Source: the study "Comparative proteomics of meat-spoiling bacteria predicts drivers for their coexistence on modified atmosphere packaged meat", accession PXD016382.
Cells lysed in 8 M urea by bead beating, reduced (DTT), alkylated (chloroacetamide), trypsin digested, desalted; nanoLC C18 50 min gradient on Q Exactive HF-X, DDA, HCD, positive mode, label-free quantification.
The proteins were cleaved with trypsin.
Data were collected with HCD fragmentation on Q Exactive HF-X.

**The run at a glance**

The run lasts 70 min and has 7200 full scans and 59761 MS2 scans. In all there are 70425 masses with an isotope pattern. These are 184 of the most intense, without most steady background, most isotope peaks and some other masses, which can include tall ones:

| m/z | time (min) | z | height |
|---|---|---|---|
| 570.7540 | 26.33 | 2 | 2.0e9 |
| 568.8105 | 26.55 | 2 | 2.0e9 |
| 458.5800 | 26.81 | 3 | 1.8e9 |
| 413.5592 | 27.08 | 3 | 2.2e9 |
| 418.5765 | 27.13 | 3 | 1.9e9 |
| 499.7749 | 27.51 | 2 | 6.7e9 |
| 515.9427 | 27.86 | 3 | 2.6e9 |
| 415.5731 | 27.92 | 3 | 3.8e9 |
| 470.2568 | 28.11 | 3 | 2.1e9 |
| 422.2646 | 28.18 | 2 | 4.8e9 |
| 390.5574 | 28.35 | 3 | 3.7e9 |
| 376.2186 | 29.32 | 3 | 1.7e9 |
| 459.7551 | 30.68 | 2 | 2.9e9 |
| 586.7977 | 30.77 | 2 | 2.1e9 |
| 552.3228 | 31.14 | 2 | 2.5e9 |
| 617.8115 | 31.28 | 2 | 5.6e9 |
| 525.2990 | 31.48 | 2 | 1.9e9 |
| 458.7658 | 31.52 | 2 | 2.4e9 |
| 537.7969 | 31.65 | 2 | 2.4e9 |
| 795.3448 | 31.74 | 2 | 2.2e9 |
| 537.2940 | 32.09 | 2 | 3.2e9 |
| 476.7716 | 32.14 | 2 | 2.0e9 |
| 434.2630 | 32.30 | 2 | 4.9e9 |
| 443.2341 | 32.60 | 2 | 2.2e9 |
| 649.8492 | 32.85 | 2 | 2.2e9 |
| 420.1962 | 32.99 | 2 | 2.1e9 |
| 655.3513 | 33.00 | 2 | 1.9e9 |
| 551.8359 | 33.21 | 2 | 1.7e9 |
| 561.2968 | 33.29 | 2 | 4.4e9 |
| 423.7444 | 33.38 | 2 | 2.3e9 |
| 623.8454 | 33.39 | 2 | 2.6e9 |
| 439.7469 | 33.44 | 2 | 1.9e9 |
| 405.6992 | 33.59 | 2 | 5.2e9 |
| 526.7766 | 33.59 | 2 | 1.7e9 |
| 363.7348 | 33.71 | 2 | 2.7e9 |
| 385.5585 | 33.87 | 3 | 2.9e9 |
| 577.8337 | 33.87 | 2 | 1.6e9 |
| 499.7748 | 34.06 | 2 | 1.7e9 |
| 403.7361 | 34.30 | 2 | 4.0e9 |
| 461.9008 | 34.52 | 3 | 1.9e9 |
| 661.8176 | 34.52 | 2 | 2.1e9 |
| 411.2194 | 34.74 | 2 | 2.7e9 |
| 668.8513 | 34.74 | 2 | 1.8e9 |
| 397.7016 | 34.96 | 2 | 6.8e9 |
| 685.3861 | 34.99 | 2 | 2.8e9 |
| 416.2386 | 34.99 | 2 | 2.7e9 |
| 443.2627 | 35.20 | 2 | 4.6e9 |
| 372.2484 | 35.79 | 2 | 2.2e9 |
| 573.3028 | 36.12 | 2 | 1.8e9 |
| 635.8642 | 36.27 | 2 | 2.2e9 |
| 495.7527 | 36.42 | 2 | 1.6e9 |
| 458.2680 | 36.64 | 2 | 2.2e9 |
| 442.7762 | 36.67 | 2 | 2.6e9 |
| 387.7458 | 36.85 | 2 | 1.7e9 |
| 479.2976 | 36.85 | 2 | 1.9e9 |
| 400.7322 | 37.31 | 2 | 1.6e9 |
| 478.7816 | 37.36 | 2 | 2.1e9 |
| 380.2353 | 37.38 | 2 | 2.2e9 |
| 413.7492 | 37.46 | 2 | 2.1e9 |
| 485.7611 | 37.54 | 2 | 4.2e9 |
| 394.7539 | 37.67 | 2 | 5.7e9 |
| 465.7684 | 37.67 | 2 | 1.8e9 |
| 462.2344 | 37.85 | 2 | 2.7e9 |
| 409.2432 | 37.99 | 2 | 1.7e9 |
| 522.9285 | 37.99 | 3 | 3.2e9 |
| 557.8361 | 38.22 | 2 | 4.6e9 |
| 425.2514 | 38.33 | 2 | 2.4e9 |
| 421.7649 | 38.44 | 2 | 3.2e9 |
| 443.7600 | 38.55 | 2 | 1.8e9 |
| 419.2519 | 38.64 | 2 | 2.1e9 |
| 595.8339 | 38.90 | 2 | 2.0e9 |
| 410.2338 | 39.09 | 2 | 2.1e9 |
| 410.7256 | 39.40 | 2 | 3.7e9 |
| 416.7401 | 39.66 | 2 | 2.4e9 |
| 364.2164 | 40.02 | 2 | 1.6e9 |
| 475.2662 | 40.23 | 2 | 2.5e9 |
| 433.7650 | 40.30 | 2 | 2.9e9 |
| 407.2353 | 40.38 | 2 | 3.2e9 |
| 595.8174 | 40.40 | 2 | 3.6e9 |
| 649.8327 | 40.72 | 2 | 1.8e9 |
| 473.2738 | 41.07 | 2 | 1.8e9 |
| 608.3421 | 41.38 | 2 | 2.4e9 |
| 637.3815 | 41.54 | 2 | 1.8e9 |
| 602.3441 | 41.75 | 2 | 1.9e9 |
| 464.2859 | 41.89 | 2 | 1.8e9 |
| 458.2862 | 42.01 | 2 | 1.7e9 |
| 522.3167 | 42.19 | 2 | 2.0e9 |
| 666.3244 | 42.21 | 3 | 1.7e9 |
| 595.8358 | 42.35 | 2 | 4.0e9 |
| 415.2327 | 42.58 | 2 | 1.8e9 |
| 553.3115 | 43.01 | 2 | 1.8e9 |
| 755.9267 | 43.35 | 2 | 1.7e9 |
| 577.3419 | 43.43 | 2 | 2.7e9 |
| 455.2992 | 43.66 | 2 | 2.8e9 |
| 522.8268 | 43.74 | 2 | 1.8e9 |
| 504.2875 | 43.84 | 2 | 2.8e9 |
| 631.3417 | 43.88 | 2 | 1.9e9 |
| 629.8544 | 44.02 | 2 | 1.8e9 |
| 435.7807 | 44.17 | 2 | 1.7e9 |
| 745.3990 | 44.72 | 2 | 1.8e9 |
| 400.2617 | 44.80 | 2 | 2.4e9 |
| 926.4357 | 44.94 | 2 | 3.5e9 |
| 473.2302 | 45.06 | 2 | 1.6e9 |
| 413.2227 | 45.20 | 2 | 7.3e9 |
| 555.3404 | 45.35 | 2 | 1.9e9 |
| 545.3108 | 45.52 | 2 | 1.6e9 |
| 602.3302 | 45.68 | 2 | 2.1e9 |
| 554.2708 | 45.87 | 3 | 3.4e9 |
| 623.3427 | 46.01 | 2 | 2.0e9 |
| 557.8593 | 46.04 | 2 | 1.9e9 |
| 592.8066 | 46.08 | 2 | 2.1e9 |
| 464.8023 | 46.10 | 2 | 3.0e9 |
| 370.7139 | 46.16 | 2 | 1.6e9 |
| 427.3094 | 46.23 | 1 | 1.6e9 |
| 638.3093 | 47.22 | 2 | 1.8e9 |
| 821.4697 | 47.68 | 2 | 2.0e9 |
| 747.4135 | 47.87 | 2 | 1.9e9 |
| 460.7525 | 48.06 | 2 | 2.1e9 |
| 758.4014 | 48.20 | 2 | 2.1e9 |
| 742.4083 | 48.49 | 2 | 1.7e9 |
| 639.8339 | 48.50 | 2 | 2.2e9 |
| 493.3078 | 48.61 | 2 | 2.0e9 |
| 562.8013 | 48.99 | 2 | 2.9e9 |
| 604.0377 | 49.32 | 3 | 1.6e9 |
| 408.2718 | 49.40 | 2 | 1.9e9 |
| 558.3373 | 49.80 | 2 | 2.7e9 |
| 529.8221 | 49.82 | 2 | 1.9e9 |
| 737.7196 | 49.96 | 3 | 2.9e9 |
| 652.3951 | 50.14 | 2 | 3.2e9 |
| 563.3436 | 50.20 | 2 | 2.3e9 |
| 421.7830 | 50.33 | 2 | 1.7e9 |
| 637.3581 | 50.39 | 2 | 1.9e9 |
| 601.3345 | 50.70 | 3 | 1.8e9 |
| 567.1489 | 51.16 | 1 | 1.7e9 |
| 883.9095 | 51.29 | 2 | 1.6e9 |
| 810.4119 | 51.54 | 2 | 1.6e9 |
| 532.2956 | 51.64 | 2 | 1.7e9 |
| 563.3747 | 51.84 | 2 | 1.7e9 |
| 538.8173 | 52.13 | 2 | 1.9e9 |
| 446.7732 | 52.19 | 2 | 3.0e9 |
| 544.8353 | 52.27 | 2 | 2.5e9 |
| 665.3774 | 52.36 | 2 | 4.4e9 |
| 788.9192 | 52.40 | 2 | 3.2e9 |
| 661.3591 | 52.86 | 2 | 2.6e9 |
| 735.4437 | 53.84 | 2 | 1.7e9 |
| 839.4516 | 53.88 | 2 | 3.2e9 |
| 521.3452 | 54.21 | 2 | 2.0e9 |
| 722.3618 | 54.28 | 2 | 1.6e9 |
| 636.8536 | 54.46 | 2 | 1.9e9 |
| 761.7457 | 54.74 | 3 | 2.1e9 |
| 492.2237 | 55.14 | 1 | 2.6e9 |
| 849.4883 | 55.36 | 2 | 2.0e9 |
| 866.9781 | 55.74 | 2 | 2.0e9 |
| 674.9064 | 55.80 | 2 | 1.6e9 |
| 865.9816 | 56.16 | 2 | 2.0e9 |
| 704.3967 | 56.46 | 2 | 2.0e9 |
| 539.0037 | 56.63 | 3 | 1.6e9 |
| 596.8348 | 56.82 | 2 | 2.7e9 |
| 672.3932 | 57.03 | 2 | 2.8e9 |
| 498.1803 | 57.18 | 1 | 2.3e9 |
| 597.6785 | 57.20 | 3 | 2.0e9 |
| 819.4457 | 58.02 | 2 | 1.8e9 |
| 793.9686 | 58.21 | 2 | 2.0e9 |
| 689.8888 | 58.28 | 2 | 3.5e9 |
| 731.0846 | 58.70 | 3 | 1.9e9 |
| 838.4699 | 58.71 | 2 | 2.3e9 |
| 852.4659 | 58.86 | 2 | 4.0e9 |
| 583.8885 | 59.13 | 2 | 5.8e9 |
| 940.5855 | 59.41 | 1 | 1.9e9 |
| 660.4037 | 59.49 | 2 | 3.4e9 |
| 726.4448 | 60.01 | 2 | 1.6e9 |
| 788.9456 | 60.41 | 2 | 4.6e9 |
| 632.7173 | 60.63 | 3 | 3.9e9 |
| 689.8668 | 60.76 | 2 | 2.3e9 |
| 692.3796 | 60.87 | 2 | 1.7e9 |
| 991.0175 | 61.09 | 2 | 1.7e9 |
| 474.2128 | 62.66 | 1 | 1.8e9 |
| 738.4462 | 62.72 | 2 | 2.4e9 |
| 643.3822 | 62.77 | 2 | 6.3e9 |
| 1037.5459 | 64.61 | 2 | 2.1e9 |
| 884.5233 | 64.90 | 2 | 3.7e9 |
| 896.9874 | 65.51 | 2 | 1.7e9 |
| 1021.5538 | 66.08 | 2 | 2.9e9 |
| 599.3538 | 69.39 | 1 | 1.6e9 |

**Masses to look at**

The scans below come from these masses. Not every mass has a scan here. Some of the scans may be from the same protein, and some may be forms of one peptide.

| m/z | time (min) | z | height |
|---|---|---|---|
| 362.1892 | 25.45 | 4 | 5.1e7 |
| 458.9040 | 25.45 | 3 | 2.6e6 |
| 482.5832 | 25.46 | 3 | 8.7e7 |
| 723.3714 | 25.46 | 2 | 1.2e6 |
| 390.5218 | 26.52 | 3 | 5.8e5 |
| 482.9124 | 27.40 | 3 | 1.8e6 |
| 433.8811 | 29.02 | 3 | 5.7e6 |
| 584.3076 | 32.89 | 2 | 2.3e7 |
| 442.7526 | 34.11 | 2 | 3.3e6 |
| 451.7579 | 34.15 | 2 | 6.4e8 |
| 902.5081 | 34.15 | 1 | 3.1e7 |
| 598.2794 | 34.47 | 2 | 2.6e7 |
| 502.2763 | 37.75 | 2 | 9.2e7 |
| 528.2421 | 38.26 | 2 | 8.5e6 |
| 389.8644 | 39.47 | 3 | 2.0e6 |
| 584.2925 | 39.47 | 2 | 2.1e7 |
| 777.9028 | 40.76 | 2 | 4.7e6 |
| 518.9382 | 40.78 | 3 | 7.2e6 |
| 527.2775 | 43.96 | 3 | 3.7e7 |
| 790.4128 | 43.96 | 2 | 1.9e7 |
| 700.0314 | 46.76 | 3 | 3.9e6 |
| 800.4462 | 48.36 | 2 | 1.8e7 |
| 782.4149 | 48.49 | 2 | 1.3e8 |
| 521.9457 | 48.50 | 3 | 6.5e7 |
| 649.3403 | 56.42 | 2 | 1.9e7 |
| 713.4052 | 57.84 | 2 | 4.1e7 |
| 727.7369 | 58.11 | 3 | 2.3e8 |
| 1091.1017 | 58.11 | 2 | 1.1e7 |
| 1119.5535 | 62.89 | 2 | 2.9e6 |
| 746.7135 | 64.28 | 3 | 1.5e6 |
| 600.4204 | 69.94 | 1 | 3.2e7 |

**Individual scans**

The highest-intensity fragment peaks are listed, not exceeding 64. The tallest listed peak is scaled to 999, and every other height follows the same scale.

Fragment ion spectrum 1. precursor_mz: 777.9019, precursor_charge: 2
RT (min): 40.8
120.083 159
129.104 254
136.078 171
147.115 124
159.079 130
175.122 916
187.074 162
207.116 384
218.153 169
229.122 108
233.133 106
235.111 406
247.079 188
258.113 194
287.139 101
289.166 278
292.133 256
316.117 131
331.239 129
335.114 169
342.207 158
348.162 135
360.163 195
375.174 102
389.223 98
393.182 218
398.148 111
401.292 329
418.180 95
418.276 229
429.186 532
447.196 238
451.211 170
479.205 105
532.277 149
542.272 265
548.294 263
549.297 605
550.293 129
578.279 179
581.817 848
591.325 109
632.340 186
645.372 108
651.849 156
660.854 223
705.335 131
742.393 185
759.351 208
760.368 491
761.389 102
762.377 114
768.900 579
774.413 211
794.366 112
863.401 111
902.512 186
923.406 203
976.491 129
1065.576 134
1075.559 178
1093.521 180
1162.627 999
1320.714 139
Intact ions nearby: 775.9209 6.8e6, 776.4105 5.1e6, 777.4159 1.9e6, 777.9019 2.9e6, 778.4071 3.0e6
Best candidate: AYGTPYKEEDILR (99%)
Source protein: Coproporphyrin III ferrochelatase (hemH, A0A2X0R689)
Ion assignments: 136.078 -> Imm-Y; 159.079 -> int(GT); 175.122 -> y1; 207.116 -> a2; 229.122 -> int(DI); 235.111 -> b2; 292.133 -> b3; 342.207 -> int(DIL); 375.174 -> b4-H2O; 389.223 -> int(PYK); 393.182 -> b4; 401.292 -> y3; 581.817 -> y9^2; 632.340 -> y10^2; 645.372 -> y5; 651.849 -> y11-H2O^2; 660.854 -> y11^2; 742.393 -> y12^2; 768.900 -> precursor-H2O^2; 774.413 -> y6; 902.512 -> y7; 1065.576 -> y8; 1162.627 -> y9

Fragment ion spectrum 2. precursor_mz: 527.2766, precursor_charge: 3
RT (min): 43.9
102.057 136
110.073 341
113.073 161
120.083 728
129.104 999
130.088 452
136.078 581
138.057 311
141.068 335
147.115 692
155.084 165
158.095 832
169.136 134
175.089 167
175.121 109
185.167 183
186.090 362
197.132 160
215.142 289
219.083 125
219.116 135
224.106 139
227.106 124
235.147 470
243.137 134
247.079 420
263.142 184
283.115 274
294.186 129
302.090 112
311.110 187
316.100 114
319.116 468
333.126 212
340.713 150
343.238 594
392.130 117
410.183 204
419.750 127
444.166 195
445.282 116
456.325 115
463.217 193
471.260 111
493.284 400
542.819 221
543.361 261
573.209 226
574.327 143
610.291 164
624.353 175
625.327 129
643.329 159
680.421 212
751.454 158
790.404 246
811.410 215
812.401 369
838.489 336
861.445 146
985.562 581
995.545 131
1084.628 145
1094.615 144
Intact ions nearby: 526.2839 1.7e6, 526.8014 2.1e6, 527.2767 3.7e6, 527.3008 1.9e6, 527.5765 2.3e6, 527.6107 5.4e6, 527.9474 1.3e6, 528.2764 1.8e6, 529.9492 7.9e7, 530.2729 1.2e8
Best candidate: NAM[Oxidation]YVFSAHSLPVK (99%)
Source protein: Coproporphyrin III ferrochelatase (hemH, A0A2X0R689)
Ion assignments: 110.073 -> Imm-H; 120.083 -> Imm-F; 129.104 -> y1-H2O; 130.088 -> y1-NH3; 136.078 -> Imm-Y; 147.115 -> y1; 158.095 -> a2; 169.136 -> int(PV-CO); 186.090 -> b2; 197.132 -> int(PV); 219.083 -> int(AM[Oxidation]); 235.147 -> int(YV-CO); 263.142 -> int(YV); 283.115 -> int(M[Oxidation]Y-CO); 311.110 -> int(M[Oxidation]Y); 316.100 -> b3-NH3; 333.126 -> b3; 340.713 -> y6^2; 343.238 -> y3; 410.183 -> int(M[Oxidation]YV); 419.750 -> y8^2; 456.325 -> y4; 493.284 -> y9^2; 542.819 -> y10^2; 543.361 -> y5; 610.291 -> b11-H2O^2; 624.353 -> y11^2; 680.421 -> y6; 751.454 -> y7; 838.489 -> y8; 985.562 -> y9; 1084.628 -> y10

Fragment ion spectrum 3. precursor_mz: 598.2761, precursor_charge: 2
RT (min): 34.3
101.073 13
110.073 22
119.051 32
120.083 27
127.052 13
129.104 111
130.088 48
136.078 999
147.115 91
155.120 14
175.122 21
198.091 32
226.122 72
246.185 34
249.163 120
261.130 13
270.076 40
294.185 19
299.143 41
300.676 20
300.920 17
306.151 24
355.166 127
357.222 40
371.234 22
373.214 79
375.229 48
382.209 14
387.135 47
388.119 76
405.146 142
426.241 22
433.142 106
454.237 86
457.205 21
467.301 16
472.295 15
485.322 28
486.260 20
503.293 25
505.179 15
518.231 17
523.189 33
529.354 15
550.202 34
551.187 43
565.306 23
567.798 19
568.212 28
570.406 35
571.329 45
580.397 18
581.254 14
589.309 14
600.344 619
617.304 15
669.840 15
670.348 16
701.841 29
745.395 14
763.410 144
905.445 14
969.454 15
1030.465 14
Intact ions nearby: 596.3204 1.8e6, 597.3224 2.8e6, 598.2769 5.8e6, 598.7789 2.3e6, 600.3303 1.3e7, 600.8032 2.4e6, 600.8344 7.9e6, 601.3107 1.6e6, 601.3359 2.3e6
Best candidate: D[Dehydrated]GDYYPQEVK (45%); alternatively DGD[Dehydrated]YYPQEVK (45%)
The peaks do not settle the modification site.
Source protein: Coproporphyrin III ferrochelatase (hemH, A0A2X0R689)
Ion assignments (first sequence): 101.073 -> Imm-Q; 127.052 -> a2; 129.104 -> y1-H2O; 130.088 -> y1-NH3; 136.078 -> Imm-Y; 147.115 -> y1; 226.122 -> int(PQ); 246.185 -> y2; 261.130 -> int(YP); 270.076 -> b3; 300.676 -> y5^2; 355.166 -> int(PQE); 357.222 -> y3-H2O; 375.229 -> y3; 382.209 -> y6^2; 405.146 -> a4; 433.142 -> b4; 454.237 -> int(PQEV); 486.260 -> y4-NH3; 503.293 -> y4; 518.231 -> int(YPQE); 600.344 -> y5; 745.395 -> y6-H2O; 763.410 -> y6

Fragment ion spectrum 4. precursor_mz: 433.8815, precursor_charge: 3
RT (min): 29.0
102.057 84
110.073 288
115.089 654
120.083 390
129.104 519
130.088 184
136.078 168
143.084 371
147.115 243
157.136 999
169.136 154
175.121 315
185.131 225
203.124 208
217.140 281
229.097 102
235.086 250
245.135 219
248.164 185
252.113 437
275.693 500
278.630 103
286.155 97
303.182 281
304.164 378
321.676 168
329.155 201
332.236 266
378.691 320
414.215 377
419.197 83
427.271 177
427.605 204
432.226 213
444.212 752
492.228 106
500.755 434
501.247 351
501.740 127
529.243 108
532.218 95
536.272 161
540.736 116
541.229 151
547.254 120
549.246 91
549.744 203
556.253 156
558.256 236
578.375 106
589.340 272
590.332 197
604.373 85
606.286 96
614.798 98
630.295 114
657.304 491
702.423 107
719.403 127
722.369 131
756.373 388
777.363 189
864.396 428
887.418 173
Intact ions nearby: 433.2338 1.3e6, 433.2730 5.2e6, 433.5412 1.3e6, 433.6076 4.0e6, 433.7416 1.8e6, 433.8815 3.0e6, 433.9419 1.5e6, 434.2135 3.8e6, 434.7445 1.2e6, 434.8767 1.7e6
Best candidate: none found

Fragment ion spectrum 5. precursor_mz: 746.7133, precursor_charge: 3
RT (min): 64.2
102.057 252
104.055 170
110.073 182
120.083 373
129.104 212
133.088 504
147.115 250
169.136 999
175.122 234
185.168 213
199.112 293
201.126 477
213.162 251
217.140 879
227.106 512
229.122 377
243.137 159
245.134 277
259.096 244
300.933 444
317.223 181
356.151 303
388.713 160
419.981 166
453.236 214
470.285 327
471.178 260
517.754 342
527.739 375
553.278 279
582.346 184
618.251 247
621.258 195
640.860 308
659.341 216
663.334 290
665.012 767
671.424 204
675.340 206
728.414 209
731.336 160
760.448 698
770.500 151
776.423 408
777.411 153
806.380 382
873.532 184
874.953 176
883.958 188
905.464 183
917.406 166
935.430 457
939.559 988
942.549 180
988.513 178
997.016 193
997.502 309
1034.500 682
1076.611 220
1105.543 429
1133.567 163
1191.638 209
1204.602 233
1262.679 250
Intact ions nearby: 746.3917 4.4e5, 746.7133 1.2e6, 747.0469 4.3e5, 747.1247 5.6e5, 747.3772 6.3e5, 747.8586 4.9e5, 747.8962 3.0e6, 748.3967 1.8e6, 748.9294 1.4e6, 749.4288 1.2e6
Best candidate: HIEPWIEEAVVEMENDGIK (90%)
Source protein: Coproporphyrin III ferrochelatase (hemH, A0A2X0R689)
Ion assignments: 102.057 -> Imm-E; 104.055 -> Imm-M; 110.073 -> Imm-H; 129.104 -> y1-H2O; 147.115 -> y1; 317.223 -> y3; 388.713 -> b6^2; 453.236 -> b7^2; 517.754 -> b8^2; 553.278 -> b9^2; 663.334 -> b5; 675.340 -> y6; 776.423 -> b6; 806.380 -> y7; 905.464 -> b7; 917.406 -> y8-H2O; 935.430 -> y8; 1034.500 -> b8; 1105.543 -> b9; 1133.567 -> y10; 1204.602 -> b10

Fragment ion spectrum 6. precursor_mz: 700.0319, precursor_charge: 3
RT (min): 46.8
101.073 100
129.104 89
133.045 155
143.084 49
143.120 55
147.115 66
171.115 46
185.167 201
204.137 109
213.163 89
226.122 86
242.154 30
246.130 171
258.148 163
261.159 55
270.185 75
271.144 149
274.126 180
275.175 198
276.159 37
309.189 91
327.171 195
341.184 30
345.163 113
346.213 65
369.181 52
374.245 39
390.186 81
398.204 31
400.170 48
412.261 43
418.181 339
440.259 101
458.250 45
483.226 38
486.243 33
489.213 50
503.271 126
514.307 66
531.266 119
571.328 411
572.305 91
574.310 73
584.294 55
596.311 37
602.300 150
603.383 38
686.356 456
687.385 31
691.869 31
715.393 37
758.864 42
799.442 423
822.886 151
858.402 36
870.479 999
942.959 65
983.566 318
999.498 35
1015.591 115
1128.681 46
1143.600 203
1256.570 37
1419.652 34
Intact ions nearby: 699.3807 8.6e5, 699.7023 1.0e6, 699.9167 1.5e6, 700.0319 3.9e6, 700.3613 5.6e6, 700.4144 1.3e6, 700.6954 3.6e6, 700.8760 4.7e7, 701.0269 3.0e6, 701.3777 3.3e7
Best candidate: GIVLAPQYSGFSTQSYHSR (60%)
Source protein: Coproporphyrin III ferrochelatase (hemH, A0A2X0R689), if the peptide is right
Ion assignments: 101.073 -> Imm-Q; 143.120 -> a2; 171.115 -> b2; 270.185 -> b3; 483.226 -> y8^2; 822.886 -> y14^2; 858.402 -> y15^2; 1256.570 -> y11; 1419.652 -> y12

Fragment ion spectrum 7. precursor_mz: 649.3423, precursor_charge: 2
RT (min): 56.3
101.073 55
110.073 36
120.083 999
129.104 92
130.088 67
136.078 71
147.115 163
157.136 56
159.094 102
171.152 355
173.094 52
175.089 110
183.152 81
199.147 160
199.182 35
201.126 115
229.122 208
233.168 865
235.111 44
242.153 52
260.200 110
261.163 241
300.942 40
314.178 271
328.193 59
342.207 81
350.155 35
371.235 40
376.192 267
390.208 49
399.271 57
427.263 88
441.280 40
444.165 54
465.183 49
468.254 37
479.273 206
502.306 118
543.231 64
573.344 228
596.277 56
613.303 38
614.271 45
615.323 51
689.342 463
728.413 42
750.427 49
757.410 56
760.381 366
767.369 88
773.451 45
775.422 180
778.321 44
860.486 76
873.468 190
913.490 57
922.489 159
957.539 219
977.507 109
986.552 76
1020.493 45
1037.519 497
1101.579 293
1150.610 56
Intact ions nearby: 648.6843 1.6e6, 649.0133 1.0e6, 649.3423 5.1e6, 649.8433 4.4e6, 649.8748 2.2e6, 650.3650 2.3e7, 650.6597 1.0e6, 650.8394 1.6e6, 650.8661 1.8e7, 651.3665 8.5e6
Best candidate: FLDFW[Oxidation]ANQIK (90%)
Source protein: Coproporphyrin III ferrochelatase (hemH, A0A2X0R689)
Ion assignments: 101.073 -> Imm-Q; 120.083 -> Imm-F; 129.104 -> y1-H2O; 130.088 -> y1-NH3; 147.115 -> y1; 159.094 -> Imm-W; 201.126 -> int(LD-CO); 229.122 -> int(LD); 233.168 -> a2; 242.153 -> int(QI); 260.200 -> y2; 261.163 -> b2; 350.155 -> int(FW[Oxidation]); 371.235 -> y3-NH3; 376.192 -> b3; 465.183 -> int(DFW[Oxidation]); 502.306 -> y4; 573.344 -> y5; 775.422 -> y6; 922.489 -> y7; 1020.493 -> y8-NH3; 1037.519 -> y8; 1150.610 -> y9

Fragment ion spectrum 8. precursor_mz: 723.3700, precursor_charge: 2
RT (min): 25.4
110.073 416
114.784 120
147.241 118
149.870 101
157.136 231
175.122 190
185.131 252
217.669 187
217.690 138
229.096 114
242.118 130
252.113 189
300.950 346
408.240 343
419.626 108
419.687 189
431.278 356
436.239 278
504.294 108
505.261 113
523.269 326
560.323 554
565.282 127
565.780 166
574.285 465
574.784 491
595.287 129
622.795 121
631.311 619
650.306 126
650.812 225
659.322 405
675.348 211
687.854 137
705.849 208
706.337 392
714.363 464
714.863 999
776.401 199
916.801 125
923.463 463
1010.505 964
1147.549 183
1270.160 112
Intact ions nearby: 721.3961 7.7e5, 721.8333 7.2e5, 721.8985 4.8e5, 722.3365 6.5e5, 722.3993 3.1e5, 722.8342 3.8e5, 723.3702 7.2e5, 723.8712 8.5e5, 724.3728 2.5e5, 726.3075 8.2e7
Best candidate: ALNHSFTDEQRK (99%)
Source protein: Coproporphyrin III ferrochelatase (hemH, A0A2X0R689)
Ion assignments: 110.073 -> Imm-H; 157.136 -> a2; 185.131 -> b2; 252.113 -> int(NH); 408.240 -> a4; 431.278 -> y3; 436.239 -> b4; 505.261 -> b5-H2O; 523.269 -> b5; 560.323 -> y4; 565.282 -> y9-H2O^2; 565.780 -> y9-H2O^2 iso1; 574.285 -> y9^2; 574.784 -> y9^2 iso1; 622.795 -> y10-NH3^2; 631.311 -> y10^2; 675.348 -> y5; 687.854 -> y11^2; 714.363 -> precursor-H2O^2; 714.863 -> precursor-NH3^2; 776.401 -> y6; 923.463 -> y7; 1010.505 -> y8

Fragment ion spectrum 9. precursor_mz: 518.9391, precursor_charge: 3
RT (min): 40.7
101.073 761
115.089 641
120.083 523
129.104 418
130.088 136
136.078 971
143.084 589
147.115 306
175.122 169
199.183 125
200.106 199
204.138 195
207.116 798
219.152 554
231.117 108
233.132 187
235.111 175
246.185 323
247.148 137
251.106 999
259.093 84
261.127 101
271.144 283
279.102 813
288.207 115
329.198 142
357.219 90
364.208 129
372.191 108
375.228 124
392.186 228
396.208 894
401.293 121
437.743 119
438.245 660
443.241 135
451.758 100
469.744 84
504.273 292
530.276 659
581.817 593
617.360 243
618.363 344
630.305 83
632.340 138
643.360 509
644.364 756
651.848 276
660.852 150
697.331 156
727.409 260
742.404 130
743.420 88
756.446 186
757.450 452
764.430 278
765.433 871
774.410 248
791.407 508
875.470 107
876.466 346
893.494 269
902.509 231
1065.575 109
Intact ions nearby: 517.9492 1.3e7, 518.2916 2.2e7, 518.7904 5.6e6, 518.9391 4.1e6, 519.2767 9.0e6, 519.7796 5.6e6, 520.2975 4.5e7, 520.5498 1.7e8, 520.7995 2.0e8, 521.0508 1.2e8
Same neutral mass as scan 1, in a different charge state and at about the same time. Shared peaks include that scan's y1, y3, y6, y7, y8, y9^2, y10^2 and y11^2.
Best candidate: AYGTPYKEEDILR (99%)
Source protein: Coproporphyrin III ferrochelatase (hemH, A0A2X0R689)
Ion assignments: 136.078 -> Imm-Y; 175.122 -> y1; 207.116 -> a2; 235.111 -> b2; 288.207 -> y2; 401.293 -> y3; 443.241 -> y7-NH3^2; 451.758 -> y7^2; 581.817 -> y9^2; 632.340 -> y10^2; 651.848 -> y11-H2O^2; 660.852 -> y11^2; 774.410 -> y6; 902.509 -> y7; 1065.575 -> y8
Further peaks fit a co-eluting peptide: AAQFIEEVK/2 at m/z 517.79, with 143.084 -> b2; 147.115 -> y1; 246.185 -> y2; 271.144 -> b3; 375.228 -> y3; 504.273 -> y4; 617.360 -> y5; 764.430 -> y6

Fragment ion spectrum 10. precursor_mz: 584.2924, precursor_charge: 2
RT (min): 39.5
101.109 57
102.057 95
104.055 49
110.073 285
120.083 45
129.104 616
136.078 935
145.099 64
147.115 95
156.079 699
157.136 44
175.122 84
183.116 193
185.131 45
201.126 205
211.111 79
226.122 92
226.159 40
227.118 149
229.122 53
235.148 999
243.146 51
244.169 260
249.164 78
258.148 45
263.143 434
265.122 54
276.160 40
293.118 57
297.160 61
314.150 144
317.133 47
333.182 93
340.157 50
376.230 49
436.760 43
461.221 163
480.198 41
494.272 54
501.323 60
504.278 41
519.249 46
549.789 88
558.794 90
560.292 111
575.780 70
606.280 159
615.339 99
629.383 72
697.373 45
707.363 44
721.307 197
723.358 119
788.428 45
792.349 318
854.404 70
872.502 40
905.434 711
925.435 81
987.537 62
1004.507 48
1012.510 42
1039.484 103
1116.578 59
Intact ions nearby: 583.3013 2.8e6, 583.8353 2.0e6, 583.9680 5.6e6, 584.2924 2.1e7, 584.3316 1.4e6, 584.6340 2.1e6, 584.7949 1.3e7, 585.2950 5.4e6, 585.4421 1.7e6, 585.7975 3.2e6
Best candidate: KNAMYVFSAH (99%)
Source protein: Coproporphyrin III ferrochelatase (hemH, A0A2X0R689)
Ion assignments: 101.109 -> a1; 104.055 -> Imm-M; 110.073 -> Imm-H; 120.083 -> Imm-F; 136.078 -> Imm-Y; 156.079 -> y1; 226.122 -> b2-NH3; 227.118 -> y2; 243.146 -> b2; 297.160 -> b3-NH3; 314.150 -> y3; 317.133 -> int(NAM); 461.221 -> y4; 480.198 -> int(NAMY); 560.292 -> y5; 575.780 -> precursor-NH3^2; 707.363 -> b6; 723.358 -> y6; 854.404 -> y7; 925.435 -> y8; 1012.510 -> b9; 1039.484 -> y9

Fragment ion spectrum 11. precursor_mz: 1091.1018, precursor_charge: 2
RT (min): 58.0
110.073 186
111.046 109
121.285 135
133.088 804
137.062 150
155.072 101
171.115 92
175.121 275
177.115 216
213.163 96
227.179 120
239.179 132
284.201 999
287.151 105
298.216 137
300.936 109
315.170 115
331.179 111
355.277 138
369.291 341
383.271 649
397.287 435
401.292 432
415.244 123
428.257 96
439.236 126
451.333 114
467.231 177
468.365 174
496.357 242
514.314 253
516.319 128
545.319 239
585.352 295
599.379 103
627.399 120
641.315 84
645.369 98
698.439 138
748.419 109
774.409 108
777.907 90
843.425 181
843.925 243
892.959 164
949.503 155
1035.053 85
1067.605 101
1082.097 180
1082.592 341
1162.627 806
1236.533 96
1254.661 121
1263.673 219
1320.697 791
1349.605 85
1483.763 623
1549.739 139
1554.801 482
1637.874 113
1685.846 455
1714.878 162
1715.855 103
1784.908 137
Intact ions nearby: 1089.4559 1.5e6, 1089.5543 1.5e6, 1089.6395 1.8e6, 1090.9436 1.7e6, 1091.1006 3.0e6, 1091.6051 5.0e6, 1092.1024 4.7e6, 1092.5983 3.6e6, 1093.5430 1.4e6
Against scan 9, this peptide measures about 626.39 Da heavier. The peaks in common include that scan's y1, y3 and y6.
Best candidate: IGLLVMAYGTPYKEEDILR (99%)
Source protein: Coproporphyrin III ferrochelatase (hemH, A0A2X0R689)
Ion assignments: 171.115 -> b2; 175.121 -> y1; 213.163 -> int(LV); 227.179 -> int(LL); 284.201 -> b3; 369.291 -> a4; 383.271 -> int(GLLV); 397.287 -> b4; 401.292 -> y3; 415.244 -> int(LVMA); 496.357 -> b5; 516.319 -> y4; 627.399 -> b6; 645.369 -> y5; 698.439 -> b7; 774.409 -> y6; 777.907 -> y13^2; 843.425 -> y14^2; 843.925 -> y14^2 iso1; 892.959 -> y15^2; 949.503 -> y16^2; 1082.097 -> precursor-H2O^2; 1082.592 -> precursor-NH3^2; 1162.627 -> y9; 1263.673 -> y10; 1320.697 -> y11; 1483.763 -> y12; 1554.801 -> y13; 1685.846 -> y14; 1784.908 -> y15

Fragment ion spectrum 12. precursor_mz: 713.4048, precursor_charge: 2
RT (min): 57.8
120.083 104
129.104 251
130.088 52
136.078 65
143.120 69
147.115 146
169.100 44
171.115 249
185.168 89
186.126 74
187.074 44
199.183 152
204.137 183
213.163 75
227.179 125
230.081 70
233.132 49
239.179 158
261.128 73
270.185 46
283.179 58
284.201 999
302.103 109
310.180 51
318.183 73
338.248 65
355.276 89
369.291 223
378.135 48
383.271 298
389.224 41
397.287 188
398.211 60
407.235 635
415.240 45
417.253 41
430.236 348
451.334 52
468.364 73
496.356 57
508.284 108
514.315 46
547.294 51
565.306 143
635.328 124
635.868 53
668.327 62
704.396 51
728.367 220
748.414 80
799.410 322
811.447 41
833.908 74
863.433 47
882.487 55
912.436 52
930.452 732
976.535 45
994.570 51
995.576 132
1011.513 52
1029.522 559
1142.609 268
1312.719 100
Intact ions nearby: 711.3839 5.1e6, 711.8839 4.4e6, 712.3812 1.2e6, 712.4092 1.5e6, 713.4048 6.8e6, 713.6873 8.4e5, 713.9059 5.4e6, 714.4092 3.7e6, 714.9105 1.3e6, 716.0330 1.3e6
Against scan 11, the neutral mass is about 755.39 Da lighter. The peaks in common include scan 11's b2, b3, b4 and b5. Moved by the same mass: that scan's y9 to 407.235 (y3 here), y10 to 508.284 (y4 here), y11 to 565.306 (y5 here), y12 to 728.367 (y6 here), y13 to 799.410 (y7 here).
Best candidate: IGLLVMAYGTPYK (99%)
Source protein: Coproporphyrin III ferrochelatase (hemH, A0A2X0R689)
Ion assignments: 129.104 -> y1-H2O; 130.088 -> y1-NH3; 136.078 -> Imm-Y; 143.120 -> a2; 147.115 -> y1; 171.115 -> b2; 185.168 -> int(LV-CO); 199.183 -> int(LL-CO); 213.163 -> int(LV); 227.179 -> int(LL); 233.132 -> int(PY-CO); 261.128 -> int(PY); 284.201 -> b3; 310.180 -> y2; 369.291 -> a4; 383.271 -> int(GLLV); 389.224 -> y3-H2O; 397.287 -> b4; 407.235 -> y3; 415.240 -> int(LVMA); 468.364 -> a5; 496.356 -> b5; 508.284 -> y4; 547.294 -> y5-H2O; 565.306 -> y5; 704.396 -> precursor-H2O^2; 728.367 -> y6; 799.410 -> y7; 912.436 -> y8-H2O; 930.452 -> y8; 1011.513 -> y9-H2O; 1029.522 -> y9; 1142.609 -> y10; 1312.719 -> y12

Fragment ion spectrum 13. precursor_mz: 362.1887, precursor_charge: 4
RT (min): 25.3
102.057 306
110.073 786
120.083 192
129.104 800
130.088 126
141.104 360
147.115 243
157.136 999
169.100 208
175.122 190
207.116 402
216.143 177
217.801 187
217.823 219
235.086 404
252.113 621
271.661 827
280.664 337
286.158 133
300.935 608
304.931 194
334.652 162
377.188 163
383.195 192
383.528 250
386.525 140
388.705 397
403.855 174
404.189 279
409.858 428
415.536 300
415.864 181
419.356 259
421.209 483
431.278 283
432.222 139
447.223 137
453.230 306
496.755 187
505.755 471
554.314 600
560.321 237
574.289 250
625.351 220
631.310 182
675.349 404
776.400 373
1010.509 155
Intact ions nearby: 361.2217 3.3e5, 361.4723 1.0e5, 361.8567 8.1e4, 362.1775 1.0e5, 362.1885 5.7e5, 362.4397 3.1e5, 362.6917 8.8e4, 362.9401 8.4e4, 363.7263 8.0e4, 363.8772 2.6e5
The same neutral mass as scan 8, at another charge and at about the same time. Recurring here: that scan's y3, y4, y5, y6, y8, y9^2 and y10^2.
Best candidate: ALNHSFTDEQRK (99%)
Source protein: Coproporphyrin III ferrochelatase (hemH, A0A2X0R689)
Ion assignments: 102.057 -> Imm-E; 110.073 -> Imm-H; 120.083 -> Imm-F; 129.104 -> y1-H2O; 130.088 -> y1-NH3; 147.115 -> y1; 157.136 -> a2; 216.143 -> y3^2; 252.113 -> int(NH); 271.661 -> y4-H2O^2; 280.664 -> y4^2; 377.188 -> b7-H2O^2; 383.195 -> y9^3; 383.528 -> y9^3 iso1; 388.705 -> y6^2; 421.209 -> y10^3; 431.278 -> y3; 453.230 -> y7-H2O^2; 496.755 -> y8-H2O^2; 505.755 -> y8^2; 560.321 -> y4; 574.289 -> y9^2; 631.310 -> y10^2; 675.349 -> y5; 776.400 -> y6; 1010.509 -> y8

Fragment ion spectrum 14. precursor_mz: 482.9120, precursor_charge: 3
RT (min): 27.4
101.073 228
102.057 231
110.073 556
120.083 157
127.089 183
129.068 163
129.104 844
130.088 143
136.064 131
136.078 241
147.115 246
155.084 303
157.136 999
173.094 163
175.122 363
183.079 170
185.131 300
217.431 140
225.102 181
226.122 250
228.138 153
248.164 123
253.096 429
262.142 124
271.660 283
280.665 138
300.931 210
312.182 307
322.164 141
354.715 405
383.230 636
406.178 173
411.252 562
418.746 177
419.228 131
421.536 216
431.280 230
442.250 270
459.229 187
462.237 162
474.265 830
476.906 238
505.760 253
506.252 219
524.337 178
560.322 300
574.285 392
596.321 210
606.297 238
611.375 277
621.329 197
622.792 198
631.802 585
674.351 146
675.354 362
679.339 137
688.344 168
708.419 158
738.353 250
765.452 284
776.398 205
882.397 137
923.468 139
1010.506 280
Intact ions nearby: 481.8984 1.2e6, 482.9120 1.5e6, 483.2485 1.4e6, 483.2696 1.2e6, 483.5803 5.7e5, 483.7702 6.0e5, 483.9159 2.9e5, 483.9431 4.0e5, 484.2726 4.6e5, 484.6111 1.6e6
Relative to scan 13, the neutral mass is about 0.99 Da heavier. Shared peaks include that scan's y3, y4, y4^2, y5, y6, y8, y8^2 and y9^2. Shifted by that mass, divided by the ion's charge: that scan's y10^2 to 631.802, y10^3 to 421.536.
Best candidate: ALN[Deamidated]HSFTDEQRK (99%)
Source protein: Coproporphyrin III ferrochelatase (hemH, A0A2X0R689)
Ion assignments: 101.073 -> Imm-Q; 102.057 -> Imm-E; 110.073 -> Imm-H; 120.083 -> Imm-F; 129.104 -> y1-H2O; 130.088 -> y1-NH3; 147.115 -> y1; 157.136 -> a2; 185.131 -> b2; 271.660 -> y4-H2O^2; 280.665 -> y4^2; 421.536 -> y10^3; 431.280 -> y3; 459.229 -> y11^3; 462.237 -> y7^2; 476.906 -> precursor-H2O^3; 505.760 -> y8^2; 560.322 -> y4; 574.285 -> y9^2; 622.792 -> y10-H2O^2; 631.802 -> y10^2; 675.354 -> y5; 679.339 -> y11-H2O^2; 688.344 -> y11^2; 776.398 -> y6; 923.468 -> y7; 1010.506 -> y8

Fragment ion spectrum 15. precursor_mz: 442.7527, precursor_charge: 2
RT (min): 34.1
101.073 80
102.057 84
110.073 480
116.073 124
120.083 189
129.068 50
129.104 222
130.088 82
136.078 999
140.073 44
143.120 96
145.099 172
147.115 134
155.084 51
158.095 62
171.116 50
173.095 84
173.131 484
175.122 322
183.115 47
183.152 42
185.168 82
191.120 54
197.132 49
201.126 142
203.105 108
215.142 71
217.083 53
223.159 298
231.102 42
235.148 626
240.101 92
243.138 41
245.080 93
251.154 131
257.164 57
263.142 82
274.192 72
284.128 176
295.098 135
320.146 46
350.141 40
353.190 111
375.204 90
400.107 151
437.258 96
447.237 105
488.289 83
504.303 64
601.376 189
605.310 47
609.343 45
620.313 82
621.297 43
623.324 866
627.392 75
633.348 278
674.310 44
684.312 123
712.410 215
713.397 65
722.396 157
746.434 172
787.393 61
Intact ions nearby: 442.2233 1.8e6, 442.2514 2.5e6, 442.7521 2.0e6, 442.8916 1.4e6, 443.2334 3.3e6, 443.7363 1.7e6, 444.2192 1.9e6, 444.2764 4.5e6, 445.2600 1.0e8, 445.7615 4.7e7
Best candidate: TAE[Dehydrated]LIAER (85%)
Source protein: Coproporphyrin III ferrochelatase (hemH, A0A2X0R689)
Ion assignments: 102.057 -> Imm-E; 145.099 -> a2; 155.084 -> b2-H2O; 158.095 -> y1-NH3; 173.095 -> b2; 175.122 -> y1; 284.128 -> b3; 375.204 -> y3; 488.289 -> y4; 601.376 -> y5; 712.410 -> y6

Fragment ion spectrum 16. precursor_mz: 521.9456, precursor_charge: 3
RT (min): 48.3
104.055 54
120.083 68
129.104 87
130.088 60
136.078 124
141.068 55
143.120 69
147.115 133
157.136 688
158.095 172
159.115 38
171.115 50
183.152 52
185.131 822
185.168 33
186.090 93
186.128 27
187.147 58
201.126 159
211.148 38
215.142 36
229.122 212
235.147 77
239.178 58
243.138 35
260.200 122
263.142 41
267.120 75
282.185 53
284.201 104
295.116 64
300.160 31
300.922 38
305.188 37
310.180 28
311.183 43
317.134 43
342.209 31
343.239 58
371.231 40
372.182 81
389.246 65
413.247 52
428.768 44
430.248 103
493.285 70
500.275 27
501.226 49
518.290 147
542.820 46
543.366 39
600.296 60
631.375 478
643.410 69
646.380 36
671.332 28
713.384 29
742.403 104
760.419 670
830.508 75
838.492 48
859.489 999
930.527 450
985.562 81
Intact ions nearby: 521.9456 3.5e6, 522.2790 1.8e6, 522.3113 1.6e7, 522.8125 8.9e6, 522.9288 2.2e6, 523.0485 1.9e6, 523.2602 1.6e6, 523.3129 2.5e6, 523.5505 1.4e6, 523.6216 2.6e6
Compared with scan 2, this peptide measures about 15.99 Da lighter. Shared peaks include that scan's b2, y1, y3, y8, y9, y9^2 and y10^2. Moved by the same mass: that scan's b3 to 317.134.
Best candidate: NAMYVFSAHSLPVK (90%)
Source protein: Coproporphyrin III ferrochelatase (hemH, A0A2X0R689)
Ion assignments: 104.055 -> Imm-M; 120.083 -> Imm-F; 129.104 -> y1-H2O; 130.088 -> y1-NH3; 136.078 -> Imm-Y; 147.115 -> y1; 158.095 -> a2; 186.090 -> b2; 317.134 -> b3; 343.239 -> y3; 493.285 -> y9^2; 542.820 -> y10^2; 838.492 -> y8; 985.562 -> y9
Further peaks fit a co-eluting peptide: LAVEIEELK/2 at m/z 522.31, with 185.131 -> b2; 260.200 -> y2; 284.201 -> b3; 389.246 -> y3; 413.247 -> b4; 518.290 -> y4; 631.375 -> y5; 760.419 -> y6; 859.489 -> y7; 930.527 -> y8

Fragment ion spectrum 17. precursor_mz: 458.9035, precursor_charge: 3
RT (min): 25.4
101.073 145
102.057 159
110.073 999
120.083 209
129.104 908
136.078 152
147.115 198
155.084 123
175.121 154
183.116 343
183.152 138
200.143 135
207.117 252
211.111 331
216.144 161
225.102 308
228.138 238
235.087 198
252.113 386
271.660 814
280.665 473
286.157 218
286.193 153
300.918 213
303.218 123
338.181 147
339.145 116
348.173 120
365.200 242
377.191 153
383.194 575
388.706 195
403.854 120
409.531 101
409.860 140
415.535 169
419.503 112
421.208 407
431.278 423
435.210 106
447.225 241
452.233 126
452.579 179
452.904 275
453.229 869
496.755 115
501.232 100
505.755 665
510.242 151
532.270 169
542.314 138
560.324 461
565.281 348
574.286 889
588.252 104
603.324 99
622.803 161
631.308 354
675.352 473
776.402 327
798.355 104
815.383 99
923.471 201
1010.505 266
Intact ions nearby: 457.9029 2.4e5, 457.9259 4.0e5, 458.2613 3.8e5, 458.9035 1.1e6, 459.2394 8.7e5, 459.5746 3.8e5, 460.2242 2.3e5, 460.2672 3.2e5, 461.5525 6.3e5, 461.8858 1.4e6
Against scan 8, the neutral mass is about 71.04 Da lighter. The two peak together, so the shorter may have broken off the longer in the ion source. Shared peaks include scan 8's y3, y4, y5, y6, y7, y8, y9^2 and y10^2. Moved by the same mass: that scan's b4 to 365.200 (b3 here), b5 to 452.233 (b4 here).
Best candidate: LNHSFTDEQRK (99%)
Source protein: Coproporphyrin III ferrochelatase (hemH, A0A2X0R689)
Ion assignments: 101.073 -> Imm-Q; 102.057 -> Imm-E; 110.073 -> Imm-H; 120.083 -> Imm-F; 129.104 -> y1-H2O; 147.115 -> y1; 200.143 -> a2; 211.111 -> b2-NH3; 216.144 -> y3^2; 225.102 -> int(HS); 228.138 -> b2; 252.113 -> int(NH); 271.660 -> y4-H2O^2; 280.665 -> y4^2; 286.193 -> y2-NH3; 303.218 -> y2; 338.181 -> y5^2; 339.145 -> int(NHS); 348.173 -> b3-NH3; 365.200 -> b3; 383.194 -> y9^3; 388.706 -> y6^2; 421.208 -> y10^3; 431.278 -> y3; 452.233 -> b4; 452.904 -> precursor-H2O^3; 453.229 -> precursor-NH3^3; 496.755 -> y8-H2O^2; 505.755 -> y8^2; 542.314 -> y4-H2O; 560.324 -> y4; 565.281 -> y9-H2O^2; 574.286 -> y9^2; 631.308 -> y10^2; 675.352 -> y5; 776.402 -> y6; 798.355 -> b7-NH3; 815.383 -> b7; 923.471 -> y7; 1010.505 -> y8

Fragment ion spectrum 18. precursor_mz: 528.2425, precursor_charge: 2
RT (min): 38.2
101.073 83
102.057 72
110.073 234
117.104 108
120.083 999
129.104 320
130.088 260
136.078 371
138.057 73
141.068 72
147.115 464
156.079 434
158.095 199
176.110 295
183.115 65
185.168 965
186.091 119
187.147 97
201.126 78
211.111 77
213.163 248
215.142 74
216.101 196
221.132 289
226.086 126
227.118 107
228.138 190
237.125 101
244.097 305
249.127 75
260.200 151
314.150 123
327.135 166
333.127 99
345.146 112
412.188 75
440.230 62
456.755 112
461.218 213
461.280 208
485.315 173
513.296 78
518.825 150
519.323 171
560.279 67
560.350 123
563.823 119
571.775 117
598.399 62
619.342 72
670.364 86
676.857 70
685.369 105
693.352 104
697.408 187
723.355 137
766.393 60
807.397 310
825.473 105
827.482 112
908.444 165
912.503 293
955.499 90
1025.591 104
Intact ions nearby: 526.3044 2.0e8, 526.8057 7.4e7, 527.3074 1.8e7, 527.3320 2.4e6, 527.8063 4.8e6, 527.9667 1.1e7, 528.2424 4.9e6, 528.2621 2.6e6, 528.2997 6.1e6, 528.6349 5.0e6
Against scan 2, the neutral mass is about 524.34 Da lighter. Recurring here: that scan's b2 and b3. Shifted by that mass: scan 2's y6 to 156.079 (y1 here), y7 to 227.118 (y2 here), y8 to 314.150 (y3 here), y9 to 461.218 (y4 here).
Best candidate: NAM[Oxidation]YVFSAH (95%)
Source protein: Coproporphyrin III ferrochelatase (hemH, A0A2X0R689)
Ion assignments: 110.073 -> Imm-H; 120.083 -> Imm-F; 136.078 -> Imm-Y; 156.079 -> y1; 158.095 -> a2; 186.091 -> b2; 227.118 -> y2; 314.150 -> y3; 333.127 -> b3; 461.218 -> y4; 723.355 -> y6

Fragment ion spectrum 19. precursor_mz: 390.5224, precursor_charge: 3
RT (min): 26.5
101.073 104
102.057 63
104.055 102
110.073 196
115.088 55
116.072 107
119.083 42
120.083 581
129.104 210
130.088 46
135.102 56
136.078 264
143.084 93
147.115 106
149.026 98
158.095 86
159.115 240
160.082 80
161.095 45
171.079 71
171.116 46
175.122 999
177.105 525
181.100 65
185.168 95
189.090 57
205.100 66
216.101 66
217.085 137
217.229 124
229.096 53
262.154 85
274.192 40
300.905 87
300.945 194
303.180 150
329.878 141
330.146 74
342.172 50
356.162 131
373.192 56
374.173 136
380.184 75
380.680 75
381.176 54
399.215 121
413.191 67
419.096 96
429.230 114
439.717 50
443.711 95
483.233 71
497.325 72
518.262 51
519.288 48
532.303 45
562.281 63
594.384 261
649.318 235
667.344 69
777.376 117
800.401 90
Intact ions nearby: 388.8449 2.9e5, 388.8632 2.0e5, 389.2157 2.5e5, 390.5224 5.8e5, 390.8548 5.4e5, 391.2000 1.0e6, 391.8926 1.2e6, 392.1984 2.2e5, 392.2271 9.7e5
Best candidate: GFSTQSYHSR (99%)
Source protein: Coproporphyrin III ferrochelatase (hemH, A0A2X0R689)
Ion assignments: 101.073 -> Imm-Q; 110.073 -> Imm-H; 120.083 -> Imm-F; 136.078 -> Imm-Y; 158.095 -> y1-NH3; 161.095 -> int(ST-CO); 171.079 -> int(ST-H2O); 175.122 -> y1; 177.105 -> a2; 189.090 -> int(ST); 205.100 -> b2; 216.101 -> int(QS); 262.154 -> y2; 380.184 -> y6-H2O^2; 380.680 -> y6-NH3^2; 399.215 -> y3; 439.717 -> y7^2; 483.233 -> y8^2; 562.281 -> y4; 649.318 -> y5; 777.376 -> y6

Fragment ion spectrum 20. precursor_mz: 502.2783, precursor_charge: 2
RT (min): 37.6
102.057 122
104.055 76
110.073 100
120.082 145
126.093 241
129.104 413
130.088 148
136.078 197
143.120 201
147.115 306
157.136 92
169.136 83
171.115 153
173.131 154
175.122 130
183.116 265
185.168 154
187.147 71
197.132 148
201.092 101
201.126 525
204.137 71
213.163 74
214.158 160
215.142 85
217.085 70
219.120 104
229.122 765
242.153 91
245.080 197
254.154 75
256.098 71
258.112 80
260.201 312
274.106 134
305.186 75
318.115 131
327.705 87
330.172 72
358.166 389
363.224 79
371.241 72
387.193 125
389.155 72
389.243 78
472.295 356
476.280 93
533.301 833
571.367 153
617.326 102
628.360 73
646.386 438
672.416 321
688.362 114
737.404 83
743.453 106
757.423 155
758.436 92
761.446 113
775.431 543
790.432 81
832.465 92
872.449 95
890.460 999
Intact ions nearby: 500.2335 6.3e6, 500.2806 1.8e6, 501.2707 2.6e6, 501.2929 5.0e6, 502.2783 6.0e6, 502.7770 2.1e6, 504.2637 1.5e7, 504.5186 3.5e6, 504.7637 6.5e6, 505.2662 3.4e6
Best candidate: IDEIGSEIK (99%)
Source protein: Coproporphyrin III ferrochelatase (hemH, A0A2X0R689)
Ion assignments: 102.057 -> Imm-E; 129.104 -> y1-H2O; 130.088 -> y1-NH3; 143.120 -> int(IG-CO); 147.115 -> y1; 171.115 -> int(IG); 201.126 -> a2; 217.085 -> int(SE); 229.122 -> b2; 245.080 -> int(DE); 256.098 -> int(GSE-H2O); 260.201 -> y2; 274.106 -> int(GSE); 330.172 -> a3; 358.166 -> b3; 387.193 -> int(EIGS); 389.243 -> y3; 476.280 -> y4; 533.301 -> y5; 646.386 -> y6; 757.423 -> y7-H2O; 775.431 -> y7; 872.449 -> y8-H2O; 890.460 -> y8

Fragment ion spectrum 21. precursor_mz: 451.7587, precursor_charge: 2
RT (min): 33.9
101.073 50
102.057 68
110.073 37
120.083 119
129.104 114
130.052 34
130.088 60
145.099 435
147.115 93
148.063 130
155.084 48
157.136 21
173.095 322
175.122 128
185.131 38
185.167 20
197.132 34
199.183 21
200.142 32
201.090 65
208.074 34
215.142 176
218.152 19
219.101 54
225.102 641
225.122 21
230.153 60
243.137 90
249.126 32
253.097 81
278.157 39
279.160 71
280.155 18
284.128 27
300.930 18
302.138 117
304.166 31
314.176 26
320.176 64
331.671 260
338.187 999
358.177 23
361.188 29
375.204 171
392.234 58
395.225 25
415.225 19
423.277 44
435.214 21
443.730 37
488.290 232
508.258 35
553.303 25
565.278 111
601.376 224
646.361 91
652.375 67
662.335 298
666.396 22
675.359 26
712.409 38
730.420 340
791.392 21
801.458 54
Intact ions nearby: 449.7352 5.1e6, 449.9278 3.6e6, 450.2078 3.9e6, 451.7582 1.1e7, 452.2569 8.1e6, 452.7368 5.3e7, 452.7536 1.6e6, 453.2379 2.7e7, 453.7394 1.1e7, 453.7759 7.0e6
Compared with scan 15, this peptide measures about 18.01 Da heavier. The peaks in common include scan 15's b2, y1, y3, y4 and y5. Moved by the same mass: scan 15's b3 to 302.138, y6 to 730.420.
Best candidate: TAELIAER (99%)
Source protein: Coproporphyrin III ferrochelatase (hemH, A0A2X0R689)
Ion assignments: 102.057 -> Imm-E; 145.099 -> a2; 155.084 -> b2-H2O; 173.095 -> b2; 175.122 -> y1; 284.128 -> b3-H2O; 302.138 -> b3; 304.166 -> y2; 314.176 -> int(AEL); 358.177 -> y3-NH3; 375.204 -> y3; 415.225 -> b4; 488.290 -> y4; 601.376 -> y5; 712.409 -> y6-H2O; 730.420 -> y6; 801.458 -> y7

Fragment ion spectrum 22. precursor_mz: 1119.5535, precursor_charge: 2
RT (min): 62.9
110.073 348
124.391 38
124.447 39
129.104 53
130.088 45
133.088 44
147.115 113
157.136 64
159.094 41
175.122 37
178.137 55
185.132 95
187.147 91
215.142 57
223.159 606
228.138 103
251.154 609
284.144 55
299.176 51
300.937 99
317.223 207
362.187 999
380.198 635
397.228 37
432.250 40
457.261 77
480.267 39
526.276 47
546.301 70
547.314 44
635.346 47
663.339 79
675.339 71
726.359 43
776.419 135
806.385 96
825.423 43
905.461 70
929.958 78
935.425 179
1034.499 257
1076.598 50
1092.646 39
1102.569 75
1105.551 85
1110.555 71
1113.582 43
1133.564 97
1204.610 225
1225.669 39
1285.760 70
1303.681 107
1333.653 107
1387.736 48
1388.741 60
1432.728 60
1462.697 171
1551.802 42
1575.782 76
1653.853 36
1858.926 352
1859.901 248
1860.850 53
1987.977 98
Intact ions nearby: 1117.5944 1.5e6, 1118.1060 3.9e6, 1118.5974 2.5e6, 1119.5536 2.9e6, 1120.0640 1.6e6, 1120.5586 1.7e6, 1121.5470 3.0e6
Same neutral mass as scan 5, in a different charge state. The peaks in common include that scan's b9, b10, y1, y3, y6, y7, y8 and y10.
Best candidate: HIEPWIEEAVVEMENDGIK (99%)
Source protein: Coproporphyrin III ferrochelatase (hemH, A0A2X0R689)
Ion assignments: 110.073 -> Imm-H; 129.104 -> y1-H2O; 130.088 -> y1-NH3; 147.115 -> y1; 159.094 -> Imm-W; 223.159 -> a2; 251.154 -> b2; 284.144 -> int(PW); 317.223 -> y3; 362.187 -> b3-H2O; 380.198 -> b3; 397.228 -> int(PWI); 432.250 -> y4; 526.276 -> int(IEPW); 546.301 -> y5; 663.339 -> b5; 675.339 -> y6; 726.359 -> int(PWIEEA); 776.419 -> b6; 806.385 -> y7; 905.461 -> b7; 929.958 -> y16^2; 935.425 -> y8; 1034.499 -> b8; 1105.551 -> b9; 1110.555 -> precursor-H2O^2; 1133.564 -> y10; 1204.610 -> b10; 1303.681 -> b11; 1333.653 -> y12; 1432.728 -> b12; 1462.697 -> y13; 1575.782 -> y14; 1858.926 -> y16; 1987.977 -> y17

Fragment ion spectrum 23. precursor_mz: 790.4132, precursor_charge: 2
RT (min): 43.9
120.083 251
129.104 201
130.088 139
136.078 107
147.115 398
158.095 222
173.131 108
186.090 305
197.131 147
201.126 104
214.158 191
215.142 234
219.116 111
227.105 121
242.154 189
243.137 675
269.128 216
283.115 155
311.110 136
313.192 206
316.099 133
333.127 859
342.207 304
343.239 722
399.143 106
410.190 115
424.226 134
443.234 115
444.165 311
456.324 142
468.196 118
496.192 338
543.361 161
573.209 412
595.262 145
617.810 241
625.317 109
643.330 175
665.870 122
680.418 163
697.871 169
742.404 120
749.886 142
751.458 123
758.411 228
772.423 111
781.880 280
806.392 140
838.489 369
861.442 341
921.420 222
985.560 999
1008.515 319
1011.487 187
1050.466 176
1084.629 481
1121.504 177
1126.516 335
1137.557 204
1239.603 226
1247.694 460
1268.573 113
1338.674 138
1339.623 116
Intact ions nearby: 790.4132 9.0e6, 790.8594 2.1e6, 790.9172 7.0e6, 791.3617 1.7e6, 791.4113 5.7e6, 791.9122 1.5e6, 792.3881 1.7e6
The same neutral mass as scan 2, at another charge and at about the same time. The peaks in common include scan 2's y3, y4, y5, y6, y7, y8, y9 and y10.
Best candidate: NAM[Oxidation]YVFSAHSLPVK (99%)
Source protein: Coproporphyrin III ferrochelatase (hemH, A0A2X0R689)
Ion assignments: 120.083 -> Imm-F; 129.104 -> y1-H2O; 130.088 -> y1-NH3; 136.078 -> Imm-Y; 147.115 -> y1; 158.095 -> a2; 173.131 -> int(SL-CO); 186.090 -> b2; 197.131 -> int(PV); 201.126 -> int(SL); 269.128 -> b3-CH4SO; 283.115 -> int(M[Oxidation]Y-CO); 311.110 -> int(M[Oxidation]Y); 316.099 -> b3-NH3; 333.127 -> b3; 343.239 -> y3; 456.324 -> y4; 468.196 -> a4; 496.192 -> b4; 543.361 -> y5; 595.262 -> b5; 665.870 -> y12-CH4SO^2; 680.418 -> y6; 697.871 -> y12^2; 751.458 -> y7; 758.411 -> precursor-CH4SO^2; 838.489 -> y8; 985.560 -> y9; 1084.629 -> y10; 1247.694 -> y11
Further peaks fit a co-eluting peptide: IEVLDSNETGVGGYK/2 at m/z 790.91, with 243.137 -> b2; 342.207 -> b3; 424.226 -> y4; 1011.487 -> y10; 1126.516 -> y11; 1239.603 -> y12; 1338.674 -> y13

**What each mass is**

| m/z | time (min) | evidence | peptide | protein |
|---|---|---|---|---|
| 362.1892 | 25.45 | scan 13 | ALNHSFTDEQRK | hemH |
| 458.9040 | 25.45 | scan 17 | LNHSFTDEQRK | hemH |
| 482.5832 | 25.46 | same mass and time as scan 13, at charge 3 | ALNHSFTDEQRK | hemH |
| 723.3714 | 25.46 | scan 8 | ALNHSFTDEQRK | hemH |
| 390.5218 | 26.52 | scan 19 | GFSTQSYHSR | hemH |
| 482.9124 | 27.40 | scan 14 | ALN[Deamidated]HSFTDEQRK | hemH |
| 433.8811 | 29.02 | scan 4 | not assigned | - |
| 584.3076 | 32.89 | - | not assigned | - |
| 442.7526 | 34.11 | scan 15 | TAE[Dehydrated]LIAER | hemH |
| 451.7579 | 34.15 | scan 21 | TAELIAER | hemH |
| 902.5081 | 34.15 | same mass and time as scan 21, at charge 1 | TAELIAER | hemH |
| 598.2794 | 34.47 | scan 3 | D[Dehydrated]GDYYPQEVK (site uncertain) | hemH |
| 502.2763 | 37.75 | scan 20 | IDEIGSEIK | hemH |
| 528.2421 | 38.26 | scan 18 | NAM[Oxidation]YVFSAH | hemH |
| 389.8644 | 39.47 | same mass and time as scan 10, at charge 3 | KNAMYVFSAH | hemH |
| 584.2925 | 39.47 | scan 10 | KNAMYVFSAH | hemH |
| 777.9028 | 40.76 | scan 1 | AYGTPYKEEDILR | hemH |
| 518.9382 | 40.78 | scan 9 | AYGTPYKEEDILR | hemH |
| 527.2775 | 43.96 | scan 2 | NAM[Oxidation]YVFSAHSLPVK | hemH |
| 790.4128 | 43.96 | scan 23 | NAM[Oxidation]YVFSAHSLPVK | hemH |
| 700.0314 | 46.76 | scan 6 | GIVLAPQYSGFSTQSYHSR (uncertain) | hemH, if the peptide is right |
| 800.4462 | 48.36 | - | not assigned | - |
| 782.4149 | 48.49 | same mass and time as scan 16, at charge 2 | NAMYVFSAHSLPVK | hemH |
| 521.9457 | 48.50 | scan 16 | NAMYVFSAHSLPVK | hemH |
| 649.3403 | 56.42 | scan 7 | FLDFW[Oxidation]ANQIK | hemH |
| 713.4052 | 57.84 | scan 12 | IGLLVMAYGTPYK | hemH |
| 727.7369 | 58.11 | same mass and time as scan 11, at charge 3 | IGLLVMAYGTPYKEEDILR | hemH |
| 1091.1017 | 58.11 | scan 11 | IGLLVMAYGTPYKEEDILR | hemH |
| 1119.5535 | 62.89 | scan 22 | HIEPWIEEAVVEMENDGIK | hemH |
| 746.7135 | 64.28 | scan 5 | HIEPWIEEAVVEMENDGIK | hemH |
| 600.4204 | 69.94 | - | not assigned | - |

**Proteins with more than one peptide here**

- Scans 1, 2, 3, 5, 7, 8, 9, 10, 11, 12, 13, 14, 15, 16, 17, 18, 19, 20, 21, 22 and 23: 14 peptides of Coproporphyrin III ferrochelatase (hemH, A0A2X0R689). These scans cover residues 4-22, 86-104, 117-126, 131-139, 152-187, 191-200 and 202-209 of its 310 residues. Scan 6 may belong here too.